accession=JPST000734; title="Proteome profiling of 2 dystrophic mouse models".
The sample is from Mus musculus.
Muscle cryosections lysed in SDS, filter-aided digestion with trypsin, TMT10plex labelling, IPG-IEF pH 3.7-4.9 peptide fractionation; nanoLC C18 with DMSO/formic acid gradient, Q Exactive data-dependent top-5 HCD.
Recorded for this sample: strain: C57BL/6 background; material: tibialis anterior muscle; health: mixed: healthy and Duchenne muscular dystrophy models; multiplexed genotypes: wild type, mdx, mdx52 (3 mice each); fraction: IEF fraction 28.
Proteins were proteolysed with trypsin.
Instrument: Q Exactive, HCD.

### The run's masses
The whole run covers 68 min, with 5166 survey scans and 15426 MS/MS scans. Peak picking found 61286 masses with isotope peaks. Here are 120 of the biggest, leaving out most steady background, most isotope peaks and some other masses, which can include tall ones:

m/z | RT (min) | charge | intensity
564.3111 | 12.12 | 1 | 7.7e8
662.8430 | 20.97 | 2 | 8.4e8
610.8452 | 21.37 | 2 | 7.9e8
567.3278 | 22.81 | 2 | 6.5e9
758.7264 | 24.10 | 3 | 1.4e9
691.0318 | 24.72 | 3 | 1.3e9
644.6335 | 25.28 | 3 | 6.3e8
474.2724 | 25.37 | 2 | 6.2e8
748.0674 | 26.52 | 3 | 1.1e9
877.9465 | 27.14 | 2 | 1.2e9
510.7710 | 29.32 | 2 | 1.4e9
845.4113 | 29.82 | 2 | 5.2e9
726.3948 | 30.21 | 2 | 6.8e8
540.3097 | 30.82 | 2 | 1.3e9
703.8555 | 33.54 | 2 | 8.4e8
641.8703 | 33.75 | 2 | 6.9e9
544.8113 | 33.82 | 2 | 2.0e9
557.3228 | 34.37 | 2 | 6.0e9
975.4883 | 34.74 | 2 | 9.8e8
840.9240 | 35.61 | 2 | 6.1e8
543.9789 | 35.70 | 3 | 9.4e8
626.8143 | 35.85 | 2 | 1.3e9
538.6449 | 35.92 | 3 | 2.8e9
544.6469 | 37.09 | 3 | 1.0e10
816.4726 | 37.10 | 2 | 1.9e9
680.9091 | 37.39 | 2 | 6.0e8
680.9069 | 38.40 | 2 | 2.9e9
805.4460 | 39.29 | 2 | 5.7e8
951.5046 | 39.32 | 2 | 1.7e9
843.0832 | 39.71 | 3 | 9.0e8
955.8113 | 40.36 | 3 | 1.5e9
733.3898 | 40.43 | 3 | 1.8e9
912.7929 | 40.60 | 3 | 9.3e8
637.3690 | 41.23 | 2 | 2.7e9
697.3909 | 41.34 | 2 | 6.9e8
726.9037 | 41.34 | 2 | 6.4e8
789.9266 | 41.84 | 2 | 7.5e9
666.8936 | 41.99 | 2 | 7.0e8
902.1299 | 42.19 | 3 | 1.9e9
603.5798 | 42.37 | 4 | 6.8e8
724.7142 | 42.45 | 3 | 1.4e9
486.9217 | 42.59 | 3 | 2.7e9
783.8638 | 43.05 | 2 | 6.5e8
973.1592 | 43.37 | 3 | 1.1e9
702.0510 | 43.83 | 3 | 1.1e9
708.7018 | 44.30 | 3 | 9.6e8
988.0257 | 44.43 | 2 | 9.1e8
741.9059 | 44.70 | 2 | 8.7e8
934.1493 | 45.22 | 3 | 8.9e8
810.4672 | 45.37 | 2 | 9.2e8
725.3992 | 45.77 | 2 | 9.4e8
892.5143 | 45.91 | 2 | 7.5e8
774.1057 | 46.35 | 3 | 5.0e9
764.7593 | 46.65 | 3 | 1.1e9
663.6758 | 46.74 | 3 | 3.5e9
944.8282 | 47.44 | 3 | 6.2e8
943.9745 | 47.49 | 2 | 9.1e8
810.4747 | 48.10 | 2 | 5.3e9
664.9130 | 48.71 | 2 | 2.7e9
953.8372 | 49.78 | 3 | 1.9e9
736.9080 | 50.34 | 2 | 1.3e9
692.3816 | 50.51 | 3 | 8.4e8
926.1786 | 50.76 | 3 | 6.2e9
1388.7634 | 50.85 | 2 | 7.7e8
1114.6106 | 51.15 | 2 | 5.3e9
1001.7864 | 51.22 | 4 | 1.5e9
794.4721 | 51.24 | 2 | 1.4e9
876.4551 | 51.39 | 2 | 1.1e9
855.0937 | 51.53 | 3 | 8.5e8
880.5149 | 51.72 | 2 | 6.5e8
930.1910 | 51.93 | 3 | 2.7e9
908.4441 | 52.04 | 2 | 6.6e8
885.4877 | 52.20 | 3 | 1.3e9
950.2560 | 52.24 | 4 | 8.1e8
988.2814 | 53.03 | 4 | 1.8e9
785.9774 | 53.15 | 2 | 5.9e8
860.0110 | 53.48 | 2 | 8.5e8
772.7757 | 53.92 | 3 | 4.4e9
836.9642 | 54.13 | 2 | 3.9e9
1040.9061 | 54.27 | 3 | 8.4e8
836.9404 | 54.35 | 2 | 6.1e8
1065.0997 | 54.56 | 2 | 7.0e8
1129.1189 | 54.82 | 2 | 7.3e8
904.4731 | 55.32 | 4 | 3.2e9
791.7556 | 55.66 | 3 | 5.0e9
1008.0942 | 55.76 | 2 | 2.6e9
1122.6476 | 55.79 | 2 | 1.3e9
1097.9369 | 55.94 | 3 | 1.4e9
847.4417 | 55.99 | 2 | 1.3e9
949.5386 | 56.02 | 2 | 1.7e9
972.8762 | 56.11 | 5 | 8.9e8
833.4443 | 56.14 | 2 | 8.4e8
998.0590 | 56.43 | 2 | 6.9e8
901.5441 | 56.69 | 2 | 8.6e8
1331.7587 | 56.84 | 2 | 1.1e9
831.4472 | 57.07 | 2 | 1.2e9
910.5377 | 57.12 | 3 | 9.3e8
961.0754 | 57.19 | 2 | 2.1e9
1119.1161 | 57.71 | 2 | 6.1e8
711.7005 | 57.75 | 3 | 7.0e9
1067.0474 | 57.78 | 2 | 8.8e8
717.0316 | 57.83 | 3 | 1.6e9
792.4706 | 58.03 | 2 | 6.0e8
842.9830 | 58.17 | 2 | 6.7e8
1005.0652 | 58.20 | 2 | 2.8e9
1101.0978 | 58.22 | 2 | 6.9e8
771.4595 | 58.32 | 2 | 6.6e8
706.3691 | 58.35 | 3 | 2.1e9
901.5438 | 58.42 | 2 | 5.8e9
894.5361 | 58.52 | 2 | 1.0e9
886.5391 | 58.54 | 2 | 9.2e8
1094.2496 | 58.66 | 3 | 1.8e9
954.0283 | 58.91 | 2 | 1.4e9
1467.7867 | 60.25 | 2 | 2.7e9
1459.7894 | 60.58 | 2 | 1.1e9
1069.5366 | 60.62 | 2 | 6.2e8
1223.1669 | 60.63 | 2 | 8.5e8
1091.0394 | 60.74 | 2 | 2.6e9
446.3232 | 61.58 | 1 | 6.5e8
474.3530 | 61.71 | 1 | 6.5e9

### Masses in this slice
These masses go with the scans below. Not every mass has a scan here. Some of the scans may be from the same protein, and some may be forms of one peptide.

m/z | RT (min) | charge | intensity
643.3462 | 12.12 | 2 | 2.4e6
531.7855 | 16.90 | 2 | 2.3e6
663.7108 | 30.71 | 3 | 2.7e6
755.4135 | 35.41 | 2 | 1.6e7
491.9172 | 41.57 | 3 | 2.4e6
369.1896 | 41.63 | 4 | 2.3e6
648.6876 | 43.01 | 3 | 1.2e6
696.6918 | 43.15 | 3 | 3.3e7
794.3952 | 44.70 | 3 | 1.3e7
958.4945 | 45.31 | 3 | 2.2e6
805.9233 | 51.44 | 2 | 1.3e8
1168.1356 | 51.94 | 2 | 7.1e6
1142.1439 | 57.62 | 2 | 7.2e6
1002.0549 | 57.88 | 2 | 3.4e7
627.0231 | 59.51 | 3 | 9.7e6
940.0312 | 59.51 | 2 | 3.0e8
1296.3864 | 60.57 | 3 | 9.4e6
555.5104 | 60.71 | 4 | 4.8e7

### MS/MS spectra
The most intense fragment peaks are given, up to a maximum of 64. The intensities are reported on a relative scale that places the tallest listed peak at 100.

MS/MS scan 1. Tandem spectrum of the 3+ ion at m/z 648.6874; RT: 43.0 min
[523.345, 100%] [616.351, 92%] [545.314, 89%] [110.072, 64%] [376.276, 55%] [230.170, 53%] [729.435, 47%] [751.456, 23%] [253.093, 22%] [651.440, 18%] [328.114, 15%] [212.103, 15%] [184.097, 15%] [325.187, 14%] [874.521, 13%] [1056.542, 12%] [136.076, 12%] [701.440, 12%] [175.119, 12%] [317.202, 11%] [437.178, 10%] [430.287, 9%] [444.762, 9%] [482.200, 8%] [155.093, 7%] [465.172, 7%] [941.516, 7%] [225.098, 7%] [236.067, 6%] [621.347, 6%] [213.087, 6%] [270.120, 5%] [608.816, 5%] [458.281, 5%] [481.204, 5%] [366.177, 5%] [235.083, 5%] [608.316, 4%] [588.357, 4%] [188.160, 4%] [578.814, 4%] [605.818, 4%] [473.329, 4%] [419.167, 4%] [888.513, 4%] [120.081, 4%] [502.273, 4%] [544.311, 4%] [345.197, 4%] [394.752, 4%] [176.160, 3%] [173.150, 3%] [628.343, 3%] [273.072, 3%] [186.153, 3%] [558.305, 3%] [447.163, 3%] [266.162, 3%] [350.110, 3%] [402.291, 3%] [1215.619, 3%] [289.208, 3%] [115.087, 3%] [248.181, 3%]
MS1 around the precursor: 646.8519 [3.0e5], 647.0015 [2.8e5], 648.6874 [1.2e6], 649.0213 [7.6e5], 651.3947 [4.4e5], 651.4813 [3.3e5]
Top candidate: [TMT6plex]-SLDAIPDN[Deamidated]HK[Succinyl]FK[TMT6plex]
ID confidence: 0.90
Next best: nothing close
Protein: F-actin-capping protein subunit beta (Capzb, P47757)
Peak annotations: 110.07 (immonium H) | 120.08 (immonium F) | 213.09 (internal-PD) | 225.10 (internal-N[Deamidated]H-28) | 230.17 (cleaved tag) | 253.09 (internal-N[Deamidated]H) | 289.21 (a1) | 317.20 (b1) | 328.11 (internal-PDN[Deamidated]) | 366.18 (internal-HK[Succinyl]) | 376.28 (y1) | 402.29 (a2) | 430.29 (b2) | 444.76 (y4^2+) | 465.17 (internal-PDN[Deamidated]H) | 481.20 (internal-N[Deamidated]HK[Succinyl]) | 502.27 (y5^2+) | 523.35 (y2) | 545.31 (b3) | 588.36 (a4) | 608.32 (y7^2+) | 608.82 (y7^2+ isotope) | 616.35 (b4) | 701.44 (a5) | 729.44 (b5) | 751.46 (y3) | 888.51 (y4) | 941.52 (b7) | 1056.54 (b8) | 1215.62 (y7)

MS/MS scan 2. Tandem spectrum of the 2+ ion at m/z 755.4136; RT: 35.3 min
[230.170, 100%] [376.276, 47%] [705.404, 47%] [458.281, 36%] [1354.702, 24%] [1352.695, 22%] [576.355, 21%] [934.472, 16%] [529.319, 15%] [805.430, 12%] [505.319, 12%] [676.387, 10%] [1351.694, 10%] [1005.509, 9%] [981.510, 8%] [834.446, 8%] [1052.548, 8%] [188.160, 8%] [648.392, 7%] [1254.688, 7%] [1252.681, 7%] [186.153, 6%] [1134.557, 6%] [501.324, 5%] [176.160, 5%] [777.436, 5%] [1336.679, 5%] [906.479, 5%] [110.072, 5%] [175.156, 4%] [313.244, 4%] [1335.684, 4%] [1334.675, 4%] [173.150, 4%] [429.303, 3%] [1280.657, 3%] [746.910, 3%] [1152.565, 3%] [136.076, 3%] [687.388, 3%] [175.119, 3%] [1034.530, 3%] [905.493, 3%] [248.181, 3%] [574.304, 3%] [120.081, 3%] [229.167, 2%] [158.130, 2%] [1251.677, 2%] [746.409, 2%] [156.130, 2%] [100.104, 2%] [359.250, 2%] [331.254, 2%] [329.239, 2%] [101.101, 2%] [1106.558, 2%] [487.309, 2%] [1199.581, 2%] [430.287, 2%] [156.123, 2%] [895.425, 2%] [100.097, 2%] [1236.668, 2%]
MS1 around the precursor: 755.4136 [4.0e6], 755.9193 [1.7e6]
Top candidate: [TMT6plex]-K[Succinyl]AFEEAEK[TMT6plex]
ID confidence: 0.90
Next best: nothing close
Protein: Transitional endoplasmic reticulum ATPase (Vcp, Q01853)
Peak annotations: 120.08 (immonium F) | 230.17 (cleaved tag) | 359.25 (y1-17) | 376.28 (y1) | 430.29 (a1) | 458.28 (b1) | 487.31 (y2-18) | 501.32 (a2) | 505.32 (y2) | 529.32 (b2) | 576.36 (y3) | 648.39 (a3) | 676.39 (b3) | 687.39 (y4-18) | 705.40 (y4) | 746.41 (p-18^2+) | 746.91 (p-18^2+ isotope) | 777.44 (a4) | 805.43 (b4) | 834.45 (y5) | 906.48 (a5) | 934.47 (b5) | 981.51 (y6) | 1005.51 (b6) | 1034.53 (y7-18) | 1052.55 (y7) | 1106.56 (a7) | 1134.56 (b7)

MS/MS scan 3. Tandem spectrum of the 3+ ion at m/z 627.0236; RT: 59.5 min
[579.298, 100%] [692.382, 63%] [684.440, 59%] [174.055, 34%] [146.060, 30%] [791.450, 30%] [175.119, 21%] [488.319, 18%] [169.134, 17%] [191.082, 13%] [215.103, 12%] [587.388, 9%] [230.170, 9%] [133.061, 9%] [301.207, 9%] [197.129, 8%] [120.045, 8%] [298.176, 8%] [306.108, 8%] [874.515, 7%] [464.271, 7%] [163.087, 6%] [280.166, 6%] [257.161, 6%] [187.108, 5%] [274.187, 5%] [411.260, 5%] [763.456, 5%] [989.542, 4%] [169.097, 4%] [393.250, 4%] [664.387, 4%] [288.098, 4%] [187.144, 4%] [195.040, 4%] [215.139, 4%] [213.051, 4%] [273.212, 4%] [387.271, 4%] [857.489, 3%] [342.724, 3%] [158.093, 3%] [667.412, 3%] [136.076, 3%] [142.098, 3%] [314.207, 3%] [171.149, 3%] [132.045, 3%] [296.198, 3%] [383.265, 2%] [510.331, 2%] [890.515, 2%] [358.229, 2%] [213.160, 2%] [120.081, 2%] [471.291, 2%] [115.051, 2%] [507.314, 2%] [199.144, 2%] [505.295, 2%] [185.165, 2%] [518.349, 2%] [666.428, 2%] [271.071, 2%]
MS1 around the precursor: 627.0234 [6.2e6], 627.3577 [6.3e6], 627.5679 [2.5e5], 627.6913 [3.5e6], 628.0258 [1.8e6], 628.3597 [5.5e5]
Top candidate: [TMT6plex]-AYDLVVDW[Trp->Kynurenin]PVTLVR
ID confidence: 0.90
Next best: nothing close
Protein: NADH dehydrogenase [ubiquinone] 1 beta subcomplex subunit 10 (Ndufb10, Q9DCS9)
Peak annotations: 136.08 (immonium Y) | 158.09 (y1-17) | 169.13 (internal-PV-28) | 171.15 (internal-VV-28) | 175.12 (y1) | 185.17 (internal-LV-28) | 187.11 (internal-VD-28) | 187.14 (internal-TL-28) | 197.13 (internal-PV) | 199.14 (internal-VV) | 213.16 (internal-LV) | 215.10 (internal-VD) | 215.14 (internal-TL) | 230.17 (cleaved tag) | 257.16 (y2-17) | 273.21 (a1) | 274.19 (y2) | 280.17 (internal-PVT-18) | 296.20 (internal-VTL-18) | 298.18 (internal-PVT) | 301.21 (b1) | 306.11 (internal-DW[Trp->Kynurenin]) | 314.21 (internal-VTL) | 342.72 (y6^2+) | 387.27 (y3) | 411.26 (internal-PVTL) | 464.27 (b2) | 471.29 (y4-17) | 488.32 (y4) | 510.33 (internal-PVTLV) | 579.30 (b3) | 587.39 (y5) | 664.39 (a4) | 666.43 (y6-18) | 667.41 (y6-17) | 684.44 (y6) | 692.38 (b4) | 763.46 (a5) | 791.45 (b5) | 857.49 (y7-17) | 874.52 (y7) | 890.52 (b6) | 989.54 (y8)

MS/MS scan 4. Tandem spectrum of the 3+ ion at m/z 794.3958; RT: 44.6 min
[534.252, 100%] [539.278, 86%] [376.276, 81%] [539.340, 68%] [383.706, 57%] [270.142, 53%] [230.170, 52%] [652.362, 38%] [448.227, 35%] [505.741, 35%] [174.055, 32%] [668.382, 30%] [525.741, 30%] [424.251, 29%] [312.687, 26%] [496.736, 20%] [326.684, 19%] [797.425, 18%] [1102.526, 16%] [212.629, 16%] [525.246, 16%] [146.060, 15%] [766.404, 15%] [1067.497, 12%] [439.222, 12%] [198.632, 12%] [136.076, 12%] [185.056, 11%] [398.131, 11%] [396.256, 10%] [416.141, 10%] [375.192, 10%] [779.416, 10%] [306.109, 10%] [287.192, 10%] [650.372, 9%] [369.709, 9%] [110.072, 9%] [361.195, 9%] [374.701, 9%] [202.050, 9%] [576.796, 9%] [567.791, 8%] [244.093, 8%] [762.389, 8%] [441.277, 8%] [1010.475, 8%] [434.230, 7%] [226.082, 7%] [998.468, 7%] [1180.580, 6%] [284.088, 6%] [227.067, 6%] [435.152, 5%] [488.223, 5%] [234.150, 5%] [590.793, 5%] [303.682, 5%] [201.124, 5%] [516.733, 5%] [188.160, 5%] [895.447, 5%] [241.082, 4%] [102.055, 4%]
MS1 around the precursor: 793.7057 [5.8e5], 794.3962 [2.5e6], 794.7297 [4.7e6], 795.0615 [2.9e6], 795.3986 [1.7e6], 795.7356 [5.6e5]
Top candidate: [TMT6plex]-GHDLNEDGLVSW[Dioxidation]EEYK[TMT6plex]
ID confidence: 0.90
Next best: nothing close
Protein: Calumenin (Calu, O35887)
Peak annotations: 102.06 (immonium E) | 110.07 (immonium H) | 136.08 (immonium Y) | 212.63 (b2^2+) | 226.08 (internal-NE-18) | 230.17 (cleaved tag) | 244.09 (internal-NE) | 270.14 (b3^2+) | 287.19 (b1) | 306.11 (internal-SW[Dioxidation]) | 326.68 (b4^2+) | 374.70 (b5-18^2+) | 375.19 (b5-17^2+) | 376.28 (y1) | 383.71 (b5^2+) | 396.26 (a2) | 416.14 (internal-NEDG) | 424.25 (b2) | 435.15 (internal-SW[Dioxidation]E) | 439.22 (b6-18^2+) | 448.23 (b6^2+) | 496.74 (b7-18^2+) | 505.74 (b7^2+) | 525.25 (b8-18^2+) | 525.74 (b8-17^2+) | 534.25 (b8^2+) | 539.28 (b3) | 539.34 (y2) | 590.79 (b9^2+) | 650.37 (y3-18) | 652.36 (b4) | 668.38 (y3) | 766.40 (b5) | 779.42 (y4-18) | 797.43 (y4) | 895.45 (b6) | 998.47 (y5-17) | 1010.48 (b7) | 1067.50 (b8) | 1102.53 (y6) | 1180.58 (b9)

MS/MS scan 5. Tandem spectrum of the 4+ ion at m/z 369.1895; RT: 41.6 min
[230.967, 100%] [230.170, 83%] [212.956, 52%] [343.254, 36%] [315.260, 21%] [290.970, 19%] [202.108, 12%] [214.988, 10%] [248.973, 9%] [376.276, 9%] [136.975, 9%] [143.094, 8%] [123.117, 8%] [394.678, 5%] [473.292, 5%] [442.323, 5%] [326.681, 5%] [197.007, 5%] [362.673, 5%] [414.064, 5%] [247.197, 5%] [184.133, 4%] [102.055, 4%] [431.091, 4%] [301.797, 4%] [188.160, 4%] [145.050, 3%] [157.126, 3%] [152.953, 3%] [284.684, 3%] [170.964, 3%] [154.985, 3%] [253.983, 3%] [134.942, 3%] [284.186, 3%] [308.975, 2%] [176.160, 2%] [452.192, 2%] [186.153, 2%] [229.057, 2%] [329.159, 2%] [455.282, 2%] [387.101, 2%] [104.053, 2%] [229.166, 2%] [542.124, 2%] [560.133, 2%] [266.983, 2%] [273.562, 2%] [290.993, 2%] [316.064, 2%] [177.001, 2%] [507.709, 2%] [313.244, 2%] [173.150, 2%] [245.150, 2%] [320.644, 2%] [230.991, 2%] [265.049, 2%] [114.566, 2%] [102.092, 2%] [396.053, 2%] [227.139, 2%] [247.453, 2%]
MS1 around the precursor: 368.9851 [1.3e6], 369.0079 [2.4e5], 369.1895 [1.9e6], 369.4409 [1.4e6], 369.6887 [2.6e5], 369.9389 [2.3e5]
Top candidate: [TMT6plex]-LVEDMENK[TMT6plex] plus a calcium ion in place of two protons (+37.947 Da), site not determined
ID confidence: 0.90
Next best: nothing close
Protein: F-actin-capping protein subunit beta (Capzb, P47757)
Peak annotations: 102.06 (immonium E) | 104.05 (immonium M) | 230.17 (cleaved tag) | 315.26 (a1) | 320.64 (y3-17^2+) | 329.16 (y3^2+) | 343.25 (b1) | 376.28 (y1) | 394.68 (y4^2+) | 442.32 (b2) | 452.19 (y5^2+) | 473.29 (y2-17) | 507.71 (y6-18^2+)

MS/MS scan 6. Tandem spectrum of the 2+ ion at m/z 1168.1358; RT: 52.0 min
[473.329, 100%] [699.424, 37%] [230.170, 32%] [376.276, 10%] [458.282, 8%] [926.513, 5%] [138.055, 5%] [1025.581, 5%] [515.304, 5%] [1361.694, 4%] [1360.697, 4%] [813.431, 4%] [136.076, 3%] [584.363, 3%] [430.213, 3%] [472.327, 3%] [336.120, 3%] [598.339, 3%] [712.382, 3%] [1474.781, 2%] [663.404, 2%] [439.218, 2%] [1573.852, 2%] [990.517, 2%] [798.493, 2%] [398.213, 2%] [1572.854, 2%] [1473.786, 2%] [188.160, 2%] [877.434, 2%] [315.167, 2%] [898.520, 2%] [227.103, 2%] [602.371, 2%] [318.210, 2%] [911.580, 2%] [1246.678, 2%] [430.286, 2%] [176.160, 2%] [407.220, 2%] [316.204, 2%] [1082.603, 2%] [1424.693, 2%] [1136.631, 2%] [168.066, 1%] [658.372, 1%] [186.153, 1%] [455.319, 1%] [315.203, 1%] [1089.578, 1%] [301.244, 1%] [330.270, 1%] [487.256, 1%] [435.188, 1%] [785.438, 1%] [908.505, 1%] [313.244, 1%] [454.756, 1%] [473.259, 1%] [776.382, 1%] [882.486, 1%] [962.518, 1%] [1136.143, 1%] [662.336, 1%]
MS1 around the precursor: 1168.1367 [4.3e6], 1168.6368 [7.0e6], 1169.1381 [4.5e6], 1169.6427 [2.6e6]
Top candidate: [TMT6plex]-K[Succinyl]GM[Oxidation]NTLVGYDLVPEPK[TMT6plex]
ID confidence: 0.90
Next best: nothing close
Protein: Cytochrome c oxidase subunit 5A, mitochondrial (Cox5a, P12787)
Peak annotations: 136.08 (immonium Y) | 227.10 (internal-PE) | 230.17 (cleaved tag) | 336.12 (internal-GYD) | 376.28 (y1) | 430.29 (a1) | 435.19 (internal-VGYD) | 455.32 (y2-18) | 458.28 (b1) | 473.33 (y2) | 515.30 (b2) | 584.36 (y3-18) | 598.34 (b3-64) | 602.37 (y3) | 662.34 (b3) | 699.42 (y4) | 712.38 (b4-64) | 776.38 (b4) | 798.49 (y5) | 813.43 (b5-64) | 877.43 (b5) | 911.58 (y6) | 926.51 (b6-64) | 962.52 (a6) | 990.52 (b6) | 1025.58 (b7-64) | 1082.60 (b8-64) | 1089.58 (b7) | 1136.14 (p-64^2+) | 1246.68 (y9) | 1360.70 (b10-64) | 1361.69 (b10-64 isotope) | 1424.69 (b10) | 1473.79 (b11-64) | 1474.78 (b11-64 isotope) | 1572.85 (b12-64) | 1573.85 (b12-64 isotope)

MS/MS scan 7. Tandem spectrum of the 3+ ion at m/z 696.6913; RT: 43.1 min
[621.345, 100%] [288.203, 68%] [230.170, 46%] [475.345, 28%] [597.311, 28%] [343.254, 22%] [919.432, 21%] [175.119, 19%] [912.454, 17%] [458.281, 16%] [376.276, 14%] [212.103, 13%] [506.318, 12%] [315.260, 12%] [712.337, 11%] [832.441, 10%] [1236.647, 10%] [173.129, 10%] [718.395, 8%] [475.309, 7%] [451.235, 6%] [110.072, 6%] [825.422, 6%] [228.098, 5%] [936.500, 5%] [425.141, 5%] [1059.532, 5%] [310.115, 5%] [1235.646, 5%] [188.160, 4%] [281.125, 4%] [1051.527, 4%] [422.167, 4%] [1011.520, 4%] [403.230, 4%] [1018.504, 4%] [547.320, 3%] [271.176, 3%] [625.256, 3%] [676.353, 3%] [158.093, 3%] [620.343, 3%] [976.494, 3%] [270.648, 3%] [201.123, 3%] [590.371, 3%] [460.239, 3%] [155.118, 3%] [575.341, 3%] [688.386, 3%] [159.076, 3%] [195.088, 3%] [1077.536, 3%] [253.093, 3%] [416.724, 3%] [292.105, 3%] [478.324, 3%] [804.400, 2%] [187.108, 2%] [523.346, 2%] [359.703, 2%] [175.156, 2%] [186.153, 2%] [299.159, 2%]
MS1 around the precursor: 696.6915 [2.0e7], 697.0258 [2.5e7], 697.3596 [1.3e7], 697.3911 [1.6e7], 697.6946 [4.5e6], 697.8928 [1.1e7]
Top candidate: [TMT6plex]-LYDPNSGTVSLDGHDIR
ID confidence: 0.99
Next best: nothing close
Protein: ATP-binding cassette sub-family B member 10, mitochondrial (Abcb10, Q9JI39)
Peak annotations: 110.07 (immonium H) | 158.09 (y1-17) | 159.08 (internal-GT) | 173.13 (internal-TV-28) | 175.12 (y1) | 187.11 (internal-VS) | 195.09 (internal-GH) | 201.12 (internal-TV) | 212.10 (internal-PN) | 230.17 (cleaved tag) | 253.09 (internal-HD) | 270.65 (y4^2+) | 271.18 (y2-17) | 288.20 (y2) | 299.16 (y5^2+) | 310.12 (internal-DGH) | 315.26 (a1) | 343.25 (b1) | 403.23 (y3) | 425.14 (internal-DGHD) | 478.32 (a2) | 506.32 (b2) | 597.31 (y5) | 621.35 (b3) | 712.34 (y6) | 718.40 (b4) | 825.42 (y7) | 832.44 (b5) | 912.45 (y8) | 976.49 (b7) | 1011.52 (y9) | 1059.53 (b8-18) | 1077.54 (b8)

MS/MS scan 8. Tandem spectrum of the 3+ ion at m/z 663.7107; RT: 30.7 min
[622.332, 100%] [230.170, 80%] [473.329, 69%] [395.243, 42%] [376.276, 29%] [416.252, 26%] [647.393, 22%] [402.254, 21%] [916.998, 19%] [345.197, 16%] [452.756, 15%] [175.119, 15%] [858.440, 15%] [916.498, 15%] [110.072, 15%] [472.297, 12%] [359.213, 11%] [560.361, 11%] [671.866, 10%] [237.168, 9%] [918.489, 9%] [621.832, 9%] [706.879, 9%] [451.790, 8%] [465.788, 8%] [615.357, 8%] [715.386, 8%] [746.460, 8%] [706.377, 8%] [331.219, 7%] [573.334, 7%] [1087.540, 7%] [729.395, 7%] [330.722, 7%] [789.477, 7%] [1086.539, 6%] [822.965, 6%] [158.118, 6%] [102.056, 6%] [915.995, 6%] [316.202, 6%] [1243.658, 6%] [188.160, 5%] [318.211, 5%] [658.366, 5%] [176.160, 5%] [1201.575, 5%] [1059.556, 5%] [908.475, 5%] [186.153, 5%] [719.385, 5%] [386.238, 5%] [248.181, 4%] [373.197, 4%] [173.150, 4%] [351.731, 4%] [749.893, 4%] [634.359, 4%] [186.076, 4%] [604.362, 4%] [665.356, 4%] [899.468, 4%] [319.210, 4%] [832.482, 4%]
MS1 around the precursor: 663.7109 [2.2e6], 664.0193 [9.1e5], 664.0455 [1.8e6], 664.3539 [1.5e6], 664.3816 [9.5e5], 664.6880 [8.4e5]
Top candidate: [TMT6plex]-DK[TMT6plex]EVTDD[Dehydrated]VSSPK[TMT6plex]
ID confidence: 0.40
Next best: [TMT6plex]-DK[TMT6plex]EVTD[Dehydrated]DVSSPK[TMT6plex], 0.40
The fragments leave the site open.
Protein: Triadin (Trdn, E9Q9K5)
Peak annotations, taking the likeliest candidate: 102.06 (immonium E) | 230.17 (cleaved tag) | 237.17 (y2^2+) | 345.20 (b1) | 351.73 (b2^2+) | 376.28 (y1) | 416.25 (b3^2+) | 465.79 (b4^2+) | 473.33 (y2) | 560.36 (y3) | 622.33 (b7^2+) | 647.39 (y4) | 671.87 (b8^2+) | 706.38 (b9-18^2+) | 706.88 (b9-18^2+ isotope) | 715.39 (b9^2+) | 746.46 (y5) | 749.89 (b10-18^2+) | 822.97 (y11^2+) | 1059.56 (y8) | 1243.66 (b7)

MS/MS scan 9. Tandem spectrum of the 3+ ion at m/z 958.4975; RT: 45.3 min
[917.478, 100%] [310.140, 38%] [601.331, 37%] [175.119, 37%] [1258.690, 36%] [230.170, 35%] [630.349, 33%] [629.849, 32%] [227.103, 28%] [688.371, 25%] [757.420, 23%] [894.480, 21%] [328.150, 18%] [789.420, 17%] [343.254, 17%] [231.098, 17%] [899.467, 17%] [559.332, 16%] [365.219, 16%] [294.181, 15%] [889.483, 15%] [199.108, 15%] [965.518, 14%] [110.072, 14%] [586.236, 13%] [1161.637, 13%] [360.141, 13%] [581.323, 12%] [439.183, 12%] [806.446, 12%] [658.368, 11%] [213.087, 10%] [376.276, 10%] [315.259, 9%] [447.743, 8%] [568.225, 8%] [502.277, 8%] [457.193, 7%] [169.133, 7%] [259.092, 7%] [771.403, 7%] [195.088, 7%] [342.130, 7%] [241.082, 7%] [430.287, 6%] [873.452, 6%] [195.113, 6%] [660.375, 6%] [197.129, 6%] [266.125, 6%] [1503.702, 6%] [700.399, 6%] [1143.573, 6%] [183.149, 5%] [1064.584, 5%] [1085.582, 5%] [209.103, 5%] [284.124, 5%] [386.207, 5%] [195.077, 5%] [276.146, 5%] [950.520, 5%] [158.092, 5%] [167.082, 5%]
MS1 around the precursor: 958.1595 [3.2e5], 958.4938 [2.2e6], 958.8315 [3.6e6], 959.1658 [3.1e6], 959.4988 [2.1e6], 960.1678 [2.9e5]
Top candidate: [TMT6plex]-ISEETQPETEELPPVAHGVPITDR
ID confidence: 0.99
Next best: nothing close
Protein: Protein IMPACT (Impact, O55091)
Peak annotations: 110.07 (immonium H) | 158.09 (y1-17) | 169.13 (internal-PV-28) | 175.12 (y1) | 195.09 (internal-HG) | 195.11 (internal-PP) | 197.13 (internal-PV) | 199.11 (internal-PE-28) | 209.10 (internal-AH) | 213.09 (internal-ET-18) | 227.10 (internal-PE) | 230.17 (cleaved tag) | 231.10 (internal-ET) | 241.08 (internal-EE-18) | 259.09 (internal-EE) | 266.13 (internal-AHG) | 294.18 (internal-PPV) | 310.14 (internal-PET-18) | 315.26 (a1) | 328.15 (internal-PET) | 342.13 (internal-EET-18) | 343.25 (b1) | 360.14 (internal-EET) | 365.22 (internal-PPVA) | 430.29 (b2) | 447.74 (y8^2+) | 457.19 (internal-PETE) | 502.28 (internal-PPVAH) | 559.33 (b3) | 581.32 (y11^2+) | 586.24 (internal-PETEE) | 601.33 (y5) | 629.85 (y12^2+) | 630.35 (y12^2+ isotope) | 660.38 (a4) | 688.37 (b4) | 700.40 (y6) | 757.42 (y7) | 771.40 (b5-18) | 789.42 (b5) | 889.48 (a6) | 894.48 (y8) | 899.47 (b6-18) | 917.48 (b6) | 965.52 (y9) | 1064.58 (y10) | 1143.57 (b8) | 1161.64 (y11) | 1258.69 (y12)

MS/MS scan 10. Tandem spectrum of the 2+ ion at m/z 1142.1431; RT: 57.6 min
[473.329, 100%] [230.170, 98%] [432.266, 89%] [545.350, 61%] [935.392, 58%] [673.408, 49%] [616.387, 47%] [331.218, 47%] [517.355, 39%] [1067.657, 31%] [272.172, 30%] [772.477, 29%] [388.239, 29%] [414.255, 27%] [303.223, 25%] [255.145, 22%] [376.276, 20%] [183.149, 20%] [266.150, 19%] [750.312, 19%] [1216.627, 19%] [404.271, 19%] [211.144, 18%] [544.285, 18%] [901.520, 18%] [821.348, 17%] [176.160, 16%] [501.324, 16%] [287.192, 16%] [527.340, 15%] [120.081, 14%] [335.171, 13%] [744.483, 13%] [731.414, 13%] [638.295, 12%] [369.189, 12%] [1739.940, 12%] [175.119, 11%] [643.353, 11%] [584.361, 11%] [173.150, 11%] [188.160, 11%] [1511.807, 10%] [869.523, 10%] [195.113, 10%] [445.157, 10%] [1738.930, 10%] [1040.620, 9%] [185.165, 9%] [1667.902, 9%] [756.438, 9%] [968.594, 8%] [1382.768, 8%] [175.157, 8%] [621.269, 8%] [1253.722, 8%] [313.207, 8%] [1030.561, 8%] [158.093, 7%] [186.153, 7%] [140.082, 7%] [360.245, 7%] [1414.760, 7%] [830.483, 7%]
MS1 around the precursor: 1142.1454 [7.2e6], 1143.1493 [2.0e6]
Top candidate: [TMT6plex]-TTIAGVEEADVVLLVGTNPR
ID confidence: 0.99
Next best: nothing close
Protein: NADH-ubiquinone oxidoreductase 75 kDa subunit, mitochondrial (Ndufs1, Q91VD9)
Peak annotations: 158.09 (y1-17) | 175.12 (y1) | 230.17 (cleaved tag) | 255.15 (y2-17) | 272.17 (y2) | 303.22 (a1) | 331.22 (b1) | 369.19 (y3-17) | 404.27 (a2) | 414.26 (b2-18) | 432.27 (b2) | 445.16 (internal-EEAD) | 517.36 (a3) | 527.34 (b3-18) | 544.29 (y5) | 545.35 (b3) | 616.39 (b4) | 643.35 (y6) | 673.41 (b5) | 744.48 (a6) | 756.44 (y7) | 772.48 (b6) | 869.52 (y8) | 901.52 (b7) | 968.59 (y9) | 1030.56 (b8) | 1067.66 (y10) | 1216.63 (b10) | 1253.72 (y12) | 1382.77 (y13) | 1414.76 (b12) | 1511.81 (y14) | 1667.90 (y16) | 1738.93 (y17) | 1739.94 (y17 isotope)

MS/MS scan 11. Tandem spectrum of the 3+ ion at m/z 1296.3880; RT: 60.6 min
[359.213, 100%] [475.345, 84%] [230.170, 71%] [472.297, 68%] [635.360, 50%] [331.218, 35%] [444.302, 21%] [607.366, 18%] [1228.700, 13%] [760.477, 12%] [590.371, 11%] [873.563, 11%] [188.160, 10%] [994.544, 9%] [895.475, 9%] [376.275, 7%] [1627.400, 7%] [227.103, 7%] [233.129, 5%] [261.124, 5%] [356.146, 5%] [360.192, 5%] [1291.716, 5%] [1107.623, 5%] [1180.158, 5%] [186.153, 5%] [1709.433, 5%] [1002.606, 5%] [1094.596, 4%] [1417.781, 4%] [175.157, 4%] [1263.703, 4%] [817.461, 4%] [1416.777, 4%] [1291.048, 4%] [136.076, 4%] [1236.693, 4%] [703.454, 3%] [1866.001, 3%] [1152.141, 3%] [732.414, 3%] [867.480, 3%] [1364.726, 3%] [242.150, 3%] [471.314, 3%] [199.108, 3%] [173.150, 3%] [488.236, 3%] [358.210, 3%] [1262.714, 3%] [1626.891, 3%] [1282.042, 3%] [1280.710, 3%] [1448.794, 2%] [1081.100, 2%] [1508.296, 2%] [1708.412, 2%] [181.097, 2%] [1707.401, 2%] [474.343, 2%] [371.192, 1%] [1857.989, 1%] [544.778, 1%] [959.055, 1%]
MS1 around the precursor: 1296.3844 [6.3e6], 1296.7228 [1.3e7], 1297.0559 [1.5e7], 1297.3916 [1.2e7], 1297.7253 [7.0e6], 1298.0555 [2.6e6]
Top candidate: [TMT6plex]-EIYPYVIQELRPTLNELGISTPEELGLDK[TMT6plex]V
ID confidence: 0.99
Next best: nothing close
Protein: Cytochrome c oxidase subunit 5A, mitochondrial (Cox5a, P12787)
Peak annotations: 136.08 (immonium Y) | 181.10 (internal-PT-18) | 199.11 (internal-PT) | 227.10 (internal-PE) | 230.17 (cleaved tag) | 233.13 (internal-YP-28) | 242.15 (internal-IQ) | 261.12 (internal-YP) | 331.22 (a1) | 356.15 (internal-PEE) | 359.21 (b1) | 360.19 (internal-PYV) | 371.19 (internal-IQE) | 444.30 (a2) | 472.30 (b2) | 475.35 (y2) | 590.37 (y3) | 607.37 (a3) | 635.36 (b3) | 703.45 (y4) | 732.41 (b4) | 760.48 (y5) | 817.46 (b11^2+) | 867.48 (a5) | 873.56 (y6) | 895.48 (b5) | 994.54 (b6) | 1002.61 (y7) | 1094.60 (b16^2+) | 1107.62 (b7) | 1228.70 (y9) | 1364.73 (b9) | 1416.78 (y11) | 1417.78 (y11 isotope) | 1626.89 (y27^2+) | 1627.40 (y27^2+ isotope)

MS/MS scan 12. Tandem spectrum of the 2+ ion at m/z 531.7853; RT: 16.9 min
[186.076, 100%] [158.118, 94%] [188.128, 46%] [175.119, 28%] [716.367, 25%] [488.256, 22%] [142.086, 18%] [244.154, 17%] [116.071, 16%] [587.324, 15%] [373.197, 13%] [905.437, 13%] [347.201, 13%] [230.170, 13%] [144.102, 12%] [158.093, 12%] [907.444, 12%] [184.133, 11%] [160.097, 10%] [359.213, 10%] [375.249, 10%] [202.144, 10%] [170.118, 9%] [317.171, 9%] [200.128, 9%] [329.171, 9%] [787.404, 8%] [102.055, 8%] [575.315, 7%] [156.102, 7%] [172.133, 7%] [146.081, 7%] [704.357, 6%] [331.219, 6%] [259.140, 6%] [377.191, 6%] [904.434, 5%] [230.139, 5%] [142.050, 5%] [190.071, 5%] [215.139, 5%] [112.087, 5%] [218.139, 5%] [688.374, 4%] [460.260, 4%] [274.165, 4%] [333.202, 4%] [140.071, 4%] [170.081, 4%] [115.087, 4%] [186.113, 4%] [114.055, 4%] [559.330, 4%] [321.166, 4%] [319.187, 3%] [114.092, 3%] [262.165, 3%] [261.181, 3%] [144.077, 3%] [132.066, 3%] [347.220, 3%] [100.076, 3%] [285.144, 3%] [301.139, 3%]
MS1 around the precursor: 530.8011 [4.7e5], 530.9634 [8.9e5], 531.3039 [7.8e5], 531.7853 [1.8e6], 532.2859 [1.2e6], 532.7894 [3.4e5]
Top candidate: [TMT6plex]-EEVEATR
ID confidence: 0.99
Next best: nothing close
Protein: Large ribosomal subunit protein mL37 (Mrpl37, Q921S7)
Peak annotations: 102.06 (immonium E) | 112.09 (immonium R-17) | 158.09 (y1-17) | 175.12 (y1) | 230.17 (cleaved tag) | 259.14 (y2-17) | 331.22 (a1) | 347.20 (y3) | 359.21 (b1) | 460.26 (a2) | 488.26 (b2) | 559.33 (a3) | 575.32 (y5) | 587.32 (b3) | 688.37 (a4) | 704.36 (y6) | 716.37 (b4) | 787.40 (b5)

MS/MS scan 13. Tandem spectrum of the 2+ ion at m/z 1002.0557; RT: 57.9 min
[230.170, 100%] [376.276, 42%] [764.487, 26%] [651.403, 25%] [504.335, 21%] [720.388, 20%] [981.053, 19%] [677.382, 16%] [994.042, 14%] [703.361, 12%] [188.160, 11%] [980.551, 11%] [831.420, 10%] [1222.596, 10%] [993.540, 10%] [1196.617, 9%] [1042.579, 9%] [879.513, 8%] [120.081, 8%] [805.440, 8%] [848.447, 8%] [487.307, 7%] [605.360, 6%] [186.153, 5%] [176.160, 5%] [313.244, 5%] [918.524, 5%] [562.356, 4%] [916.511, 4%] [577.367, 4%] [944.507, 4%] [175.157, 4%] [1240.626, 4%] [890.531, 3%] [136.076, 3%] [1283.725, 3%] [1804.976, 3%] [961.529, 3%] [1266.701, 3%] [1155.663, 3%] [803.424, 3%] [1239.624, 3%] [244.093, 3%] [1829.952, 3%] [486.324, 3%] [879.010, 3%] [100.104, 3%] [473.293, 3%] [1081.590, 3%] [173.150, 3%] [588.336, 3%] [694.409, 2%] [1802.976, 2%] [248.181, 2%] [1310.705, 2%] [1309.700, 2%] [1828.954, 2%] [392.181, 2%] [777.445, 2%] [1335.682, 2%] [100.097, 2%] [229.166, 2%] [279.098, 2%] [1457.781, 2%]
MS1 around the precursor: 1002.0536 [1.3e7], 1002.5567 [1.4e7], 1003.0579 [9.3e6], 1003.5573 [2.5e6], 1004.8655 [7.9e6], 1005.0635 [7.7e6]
Top candidate: [TMT6plex]-FK[Succinyl]DQIYDIFQK[TMT6plex]
ID confidence: 0.90
Next best: nothing close
Protein: Eukaryotic initiation factor 4A-I (Eif4a1, P60843)
Peak annotations: 120.08 (immonium F) | 136.08 (immonium Y) | 230.17 (cleaved tag) | 244.09 (internal-DQ) | 279.10 (internal-YD) | 376.28 (y1) | 392.18 (internal-IYD) | 486.32 (y2-18) | 487.31 (y2-17) | 504.34 (y2) | 605.36 (b2) | 651.40 (y3) | 703.36 (b3-17) | 720.39 (b3) | 764.49 (y4) | 831.42 (b4-17) | 848.45 (b4) | 879.51 (y5) | 944.51 (b5-17) | 961.53 (b5) | 993.54 (p-17^2+) | 994.04 (p-17^2+ isotope) | 1042.58 (y6) | 1155.66 (y7) | 1222.60 (b7-17) | 1239.62 (b7) | 1240.63 (b7 isotope) | 1266.70 (y8-17) | 1283.73 (y8) | 1335.68 (b8-17)

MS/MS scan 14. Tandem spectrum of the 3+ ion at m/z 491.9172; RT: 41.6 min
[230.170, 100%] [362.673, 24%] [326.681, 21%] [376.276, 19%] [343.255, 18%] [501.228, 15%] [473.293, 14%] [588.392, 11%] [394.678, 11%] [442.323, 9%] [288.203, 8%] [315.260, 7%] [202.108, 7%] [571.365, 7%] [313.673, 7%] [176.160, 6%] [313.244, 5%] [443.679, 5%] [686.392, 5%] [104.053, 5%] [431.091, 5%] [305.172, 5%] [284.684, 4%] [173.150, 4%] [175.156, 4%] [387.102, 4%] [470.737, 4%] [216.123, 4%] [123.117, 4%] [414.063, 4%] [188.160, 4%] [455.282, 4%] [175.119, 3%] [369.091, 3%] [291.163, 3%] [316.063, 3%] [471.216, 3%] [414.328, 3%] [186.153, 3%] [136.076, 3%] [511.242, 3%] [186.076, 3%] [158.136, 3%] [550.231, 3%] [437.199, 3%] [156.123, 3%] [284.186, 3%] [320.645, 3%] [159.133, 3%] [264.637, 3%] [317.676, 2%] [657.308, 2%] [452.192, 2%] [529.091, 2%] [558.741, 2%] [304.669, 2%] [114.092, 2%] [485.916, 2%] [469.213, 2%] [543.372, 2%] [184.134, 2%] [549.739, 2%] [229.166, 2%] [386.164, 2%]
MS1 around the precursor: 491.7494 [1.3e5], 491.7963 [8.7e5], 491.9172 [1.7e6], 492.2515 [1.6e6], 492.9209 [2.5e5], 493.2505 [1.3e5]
Top candidate: not identified

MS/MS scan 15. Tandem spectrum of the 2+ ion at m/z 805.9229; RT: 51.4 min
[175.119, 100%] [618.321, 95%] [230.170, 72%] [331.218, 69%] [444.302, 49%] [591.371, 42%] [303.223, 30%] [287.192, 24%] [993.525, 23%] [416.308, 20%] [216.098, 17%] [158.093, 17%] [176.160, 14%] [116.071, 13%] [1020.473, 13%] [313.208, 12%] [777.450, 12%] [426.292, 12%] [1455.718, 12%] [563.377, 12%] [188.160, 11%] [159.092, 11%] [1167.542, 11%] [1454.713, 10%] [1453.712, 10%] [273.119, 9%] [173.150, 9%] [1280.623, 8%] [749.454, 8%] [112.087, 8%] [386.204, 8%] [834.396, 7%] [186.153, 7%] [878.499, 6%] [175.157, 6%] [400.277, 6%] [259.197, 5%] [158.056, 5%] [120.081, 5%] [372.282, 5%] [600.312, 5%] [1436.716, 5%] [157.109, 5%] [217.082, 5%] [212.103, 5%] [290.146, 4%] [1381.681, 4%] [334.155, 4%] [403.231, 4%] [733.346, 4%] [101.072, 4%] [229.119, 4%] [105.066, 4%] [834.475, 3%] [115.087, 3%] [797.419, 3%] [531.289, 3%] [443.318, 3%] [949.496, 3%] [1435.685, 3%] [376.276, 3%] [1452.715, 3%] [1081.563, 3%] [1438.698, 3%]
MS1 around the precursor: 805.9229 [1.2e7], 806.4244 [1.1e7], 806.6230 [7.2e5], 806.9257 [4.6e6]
Top candidate: [TMT6plex]-TIFWTDSQLDR
ID confidence: 0.99
Next best: nothing close
Protein: Nidogen-1 (Nid1, P10493)
Peak annotations: 101.07 (immonium Q) | 112.09 (immonium R-17) | 120.08 (immonium F) | 157.11 (y1-18) | 158.09 (y1-17) | 159.09 (immonium W) | 175.12 (y1) | 216.10 (internal-SQ) | 217.08 (internal-TD) | 229.12 (internal-LD) | 230.17 (cleaved tag) | 273.12 (y2-17) | 290.15 (y2) | 303.22 (a1) | 331.22 (b1) | 334.16 (internal-FW) | 386.20 (y3-17) | 403.23 (y3) | 416.31 (a2) | 426.29 (b2-18) | 444.30 (b2) | 531.29 (y4) | 563.38 (a3) | 591.37 (b3) | 600.31 (y5-18) | 618.32 (y5) | 733.35 (y6) | 749.45 (a4) | 777.45 (b4) | 834.40 (y7) | 878.50 (b5) | 993.53 (b6) | 1020.47 (y8) | 1167.54 (y9) | 1280.62 (y10) | 1436.72 (b10)

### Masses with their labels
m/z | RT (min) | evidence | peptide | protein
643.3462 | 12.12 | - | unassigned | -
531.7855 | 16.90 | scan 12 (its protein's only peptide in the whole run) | [TMT6plex]-EEVEATR | Mrpl37 (rests on one peptide)
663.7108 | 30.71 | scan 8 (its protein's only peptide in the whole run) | [TMT6plex]-DK[TMT6plex]EVTDD[Dehydrated]VSSPK[TMT6plex] (site uncertain) | Trdn (rests on one peptide)
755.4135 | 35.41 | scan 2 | [TMT6plex]-K[Succinyl]AFEEAEK[TMT6plex] | Vcp
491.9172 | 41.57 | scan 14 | unassigned | -
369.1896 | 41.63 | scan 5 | [TMT6plex]-LVEDMENK[TMT6plex] with a calcium ion in place of two protons (+37.947 Da); the site is not settled | Capzb
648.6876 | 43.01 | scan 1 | [TMT6plex]-SLDAIPDN[Deamidated]HK[Succinyl]FK[TMT6plex] | Capzb
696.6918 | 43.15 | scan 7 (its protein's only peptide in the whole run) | [TMT6plex]-LYDPNSGTVSLDGHDIR | Abcb10 (rests on one peptide)
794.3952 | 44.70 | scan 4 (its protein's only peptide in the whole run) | [TMT6plex]-GHDLNEDGLVSW[Dioxidation]EEYK[TMT6plex] | Calu (rests on one peptide)
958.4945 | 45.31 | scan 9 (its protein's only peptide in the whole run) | [TMT6plex]-ISEETQPETEELPPVAHGVPITDR | Impact (rests on one peptide)
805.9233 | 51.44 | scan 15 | [TMT6plex]-TIFWTDSQLDR | Nid1
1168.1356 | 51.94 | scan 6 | [TMT6plex]-K[Succinyl]GM[Oxidation]NTLVGYDLVPEPK[TMT6plex] | Cox5a
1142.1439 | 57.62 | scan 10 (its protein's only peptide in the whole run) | [TMT6plex]-TTIAGVEEADVVLLVGTNPR | Ndufs1 (rests on one peptide)
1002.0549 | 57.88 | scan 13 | [TMT6plex]-FK[Succinyl]DQIYDIFQK[TMT6plex] | Eif4a1
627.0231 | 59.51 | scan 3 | [TMT6plex]-AYDLVVDW[Trp->Kynurenin]PVTLVR | Ndufb10
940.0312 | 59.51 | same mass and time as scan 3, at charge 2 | [TMT6plex]-AYDLVVDW[Trp->Kynurenin]PVTLVR | Ndufb10
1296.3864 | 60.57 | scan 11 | [TMT6plex]-EIYPYVIQELRPTLNELGISTPEELGLDK[TMT6plex]V | Cox5a
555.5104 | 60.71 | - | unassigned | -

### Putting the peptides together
- Scans 1 and 5: 2 peptides of F-actin-capping protein subunit beta (Capzb, P47757). These scans cover residues 216-223 and 245-256 of its 277 residues.
- Scans 6 and 11: 2 peptides of Cytochrome c oxidase subunit 5A, mitochondrial (Cox5a, P12787). These scans cover residues 68-83 and 117-146 of its 146 residues.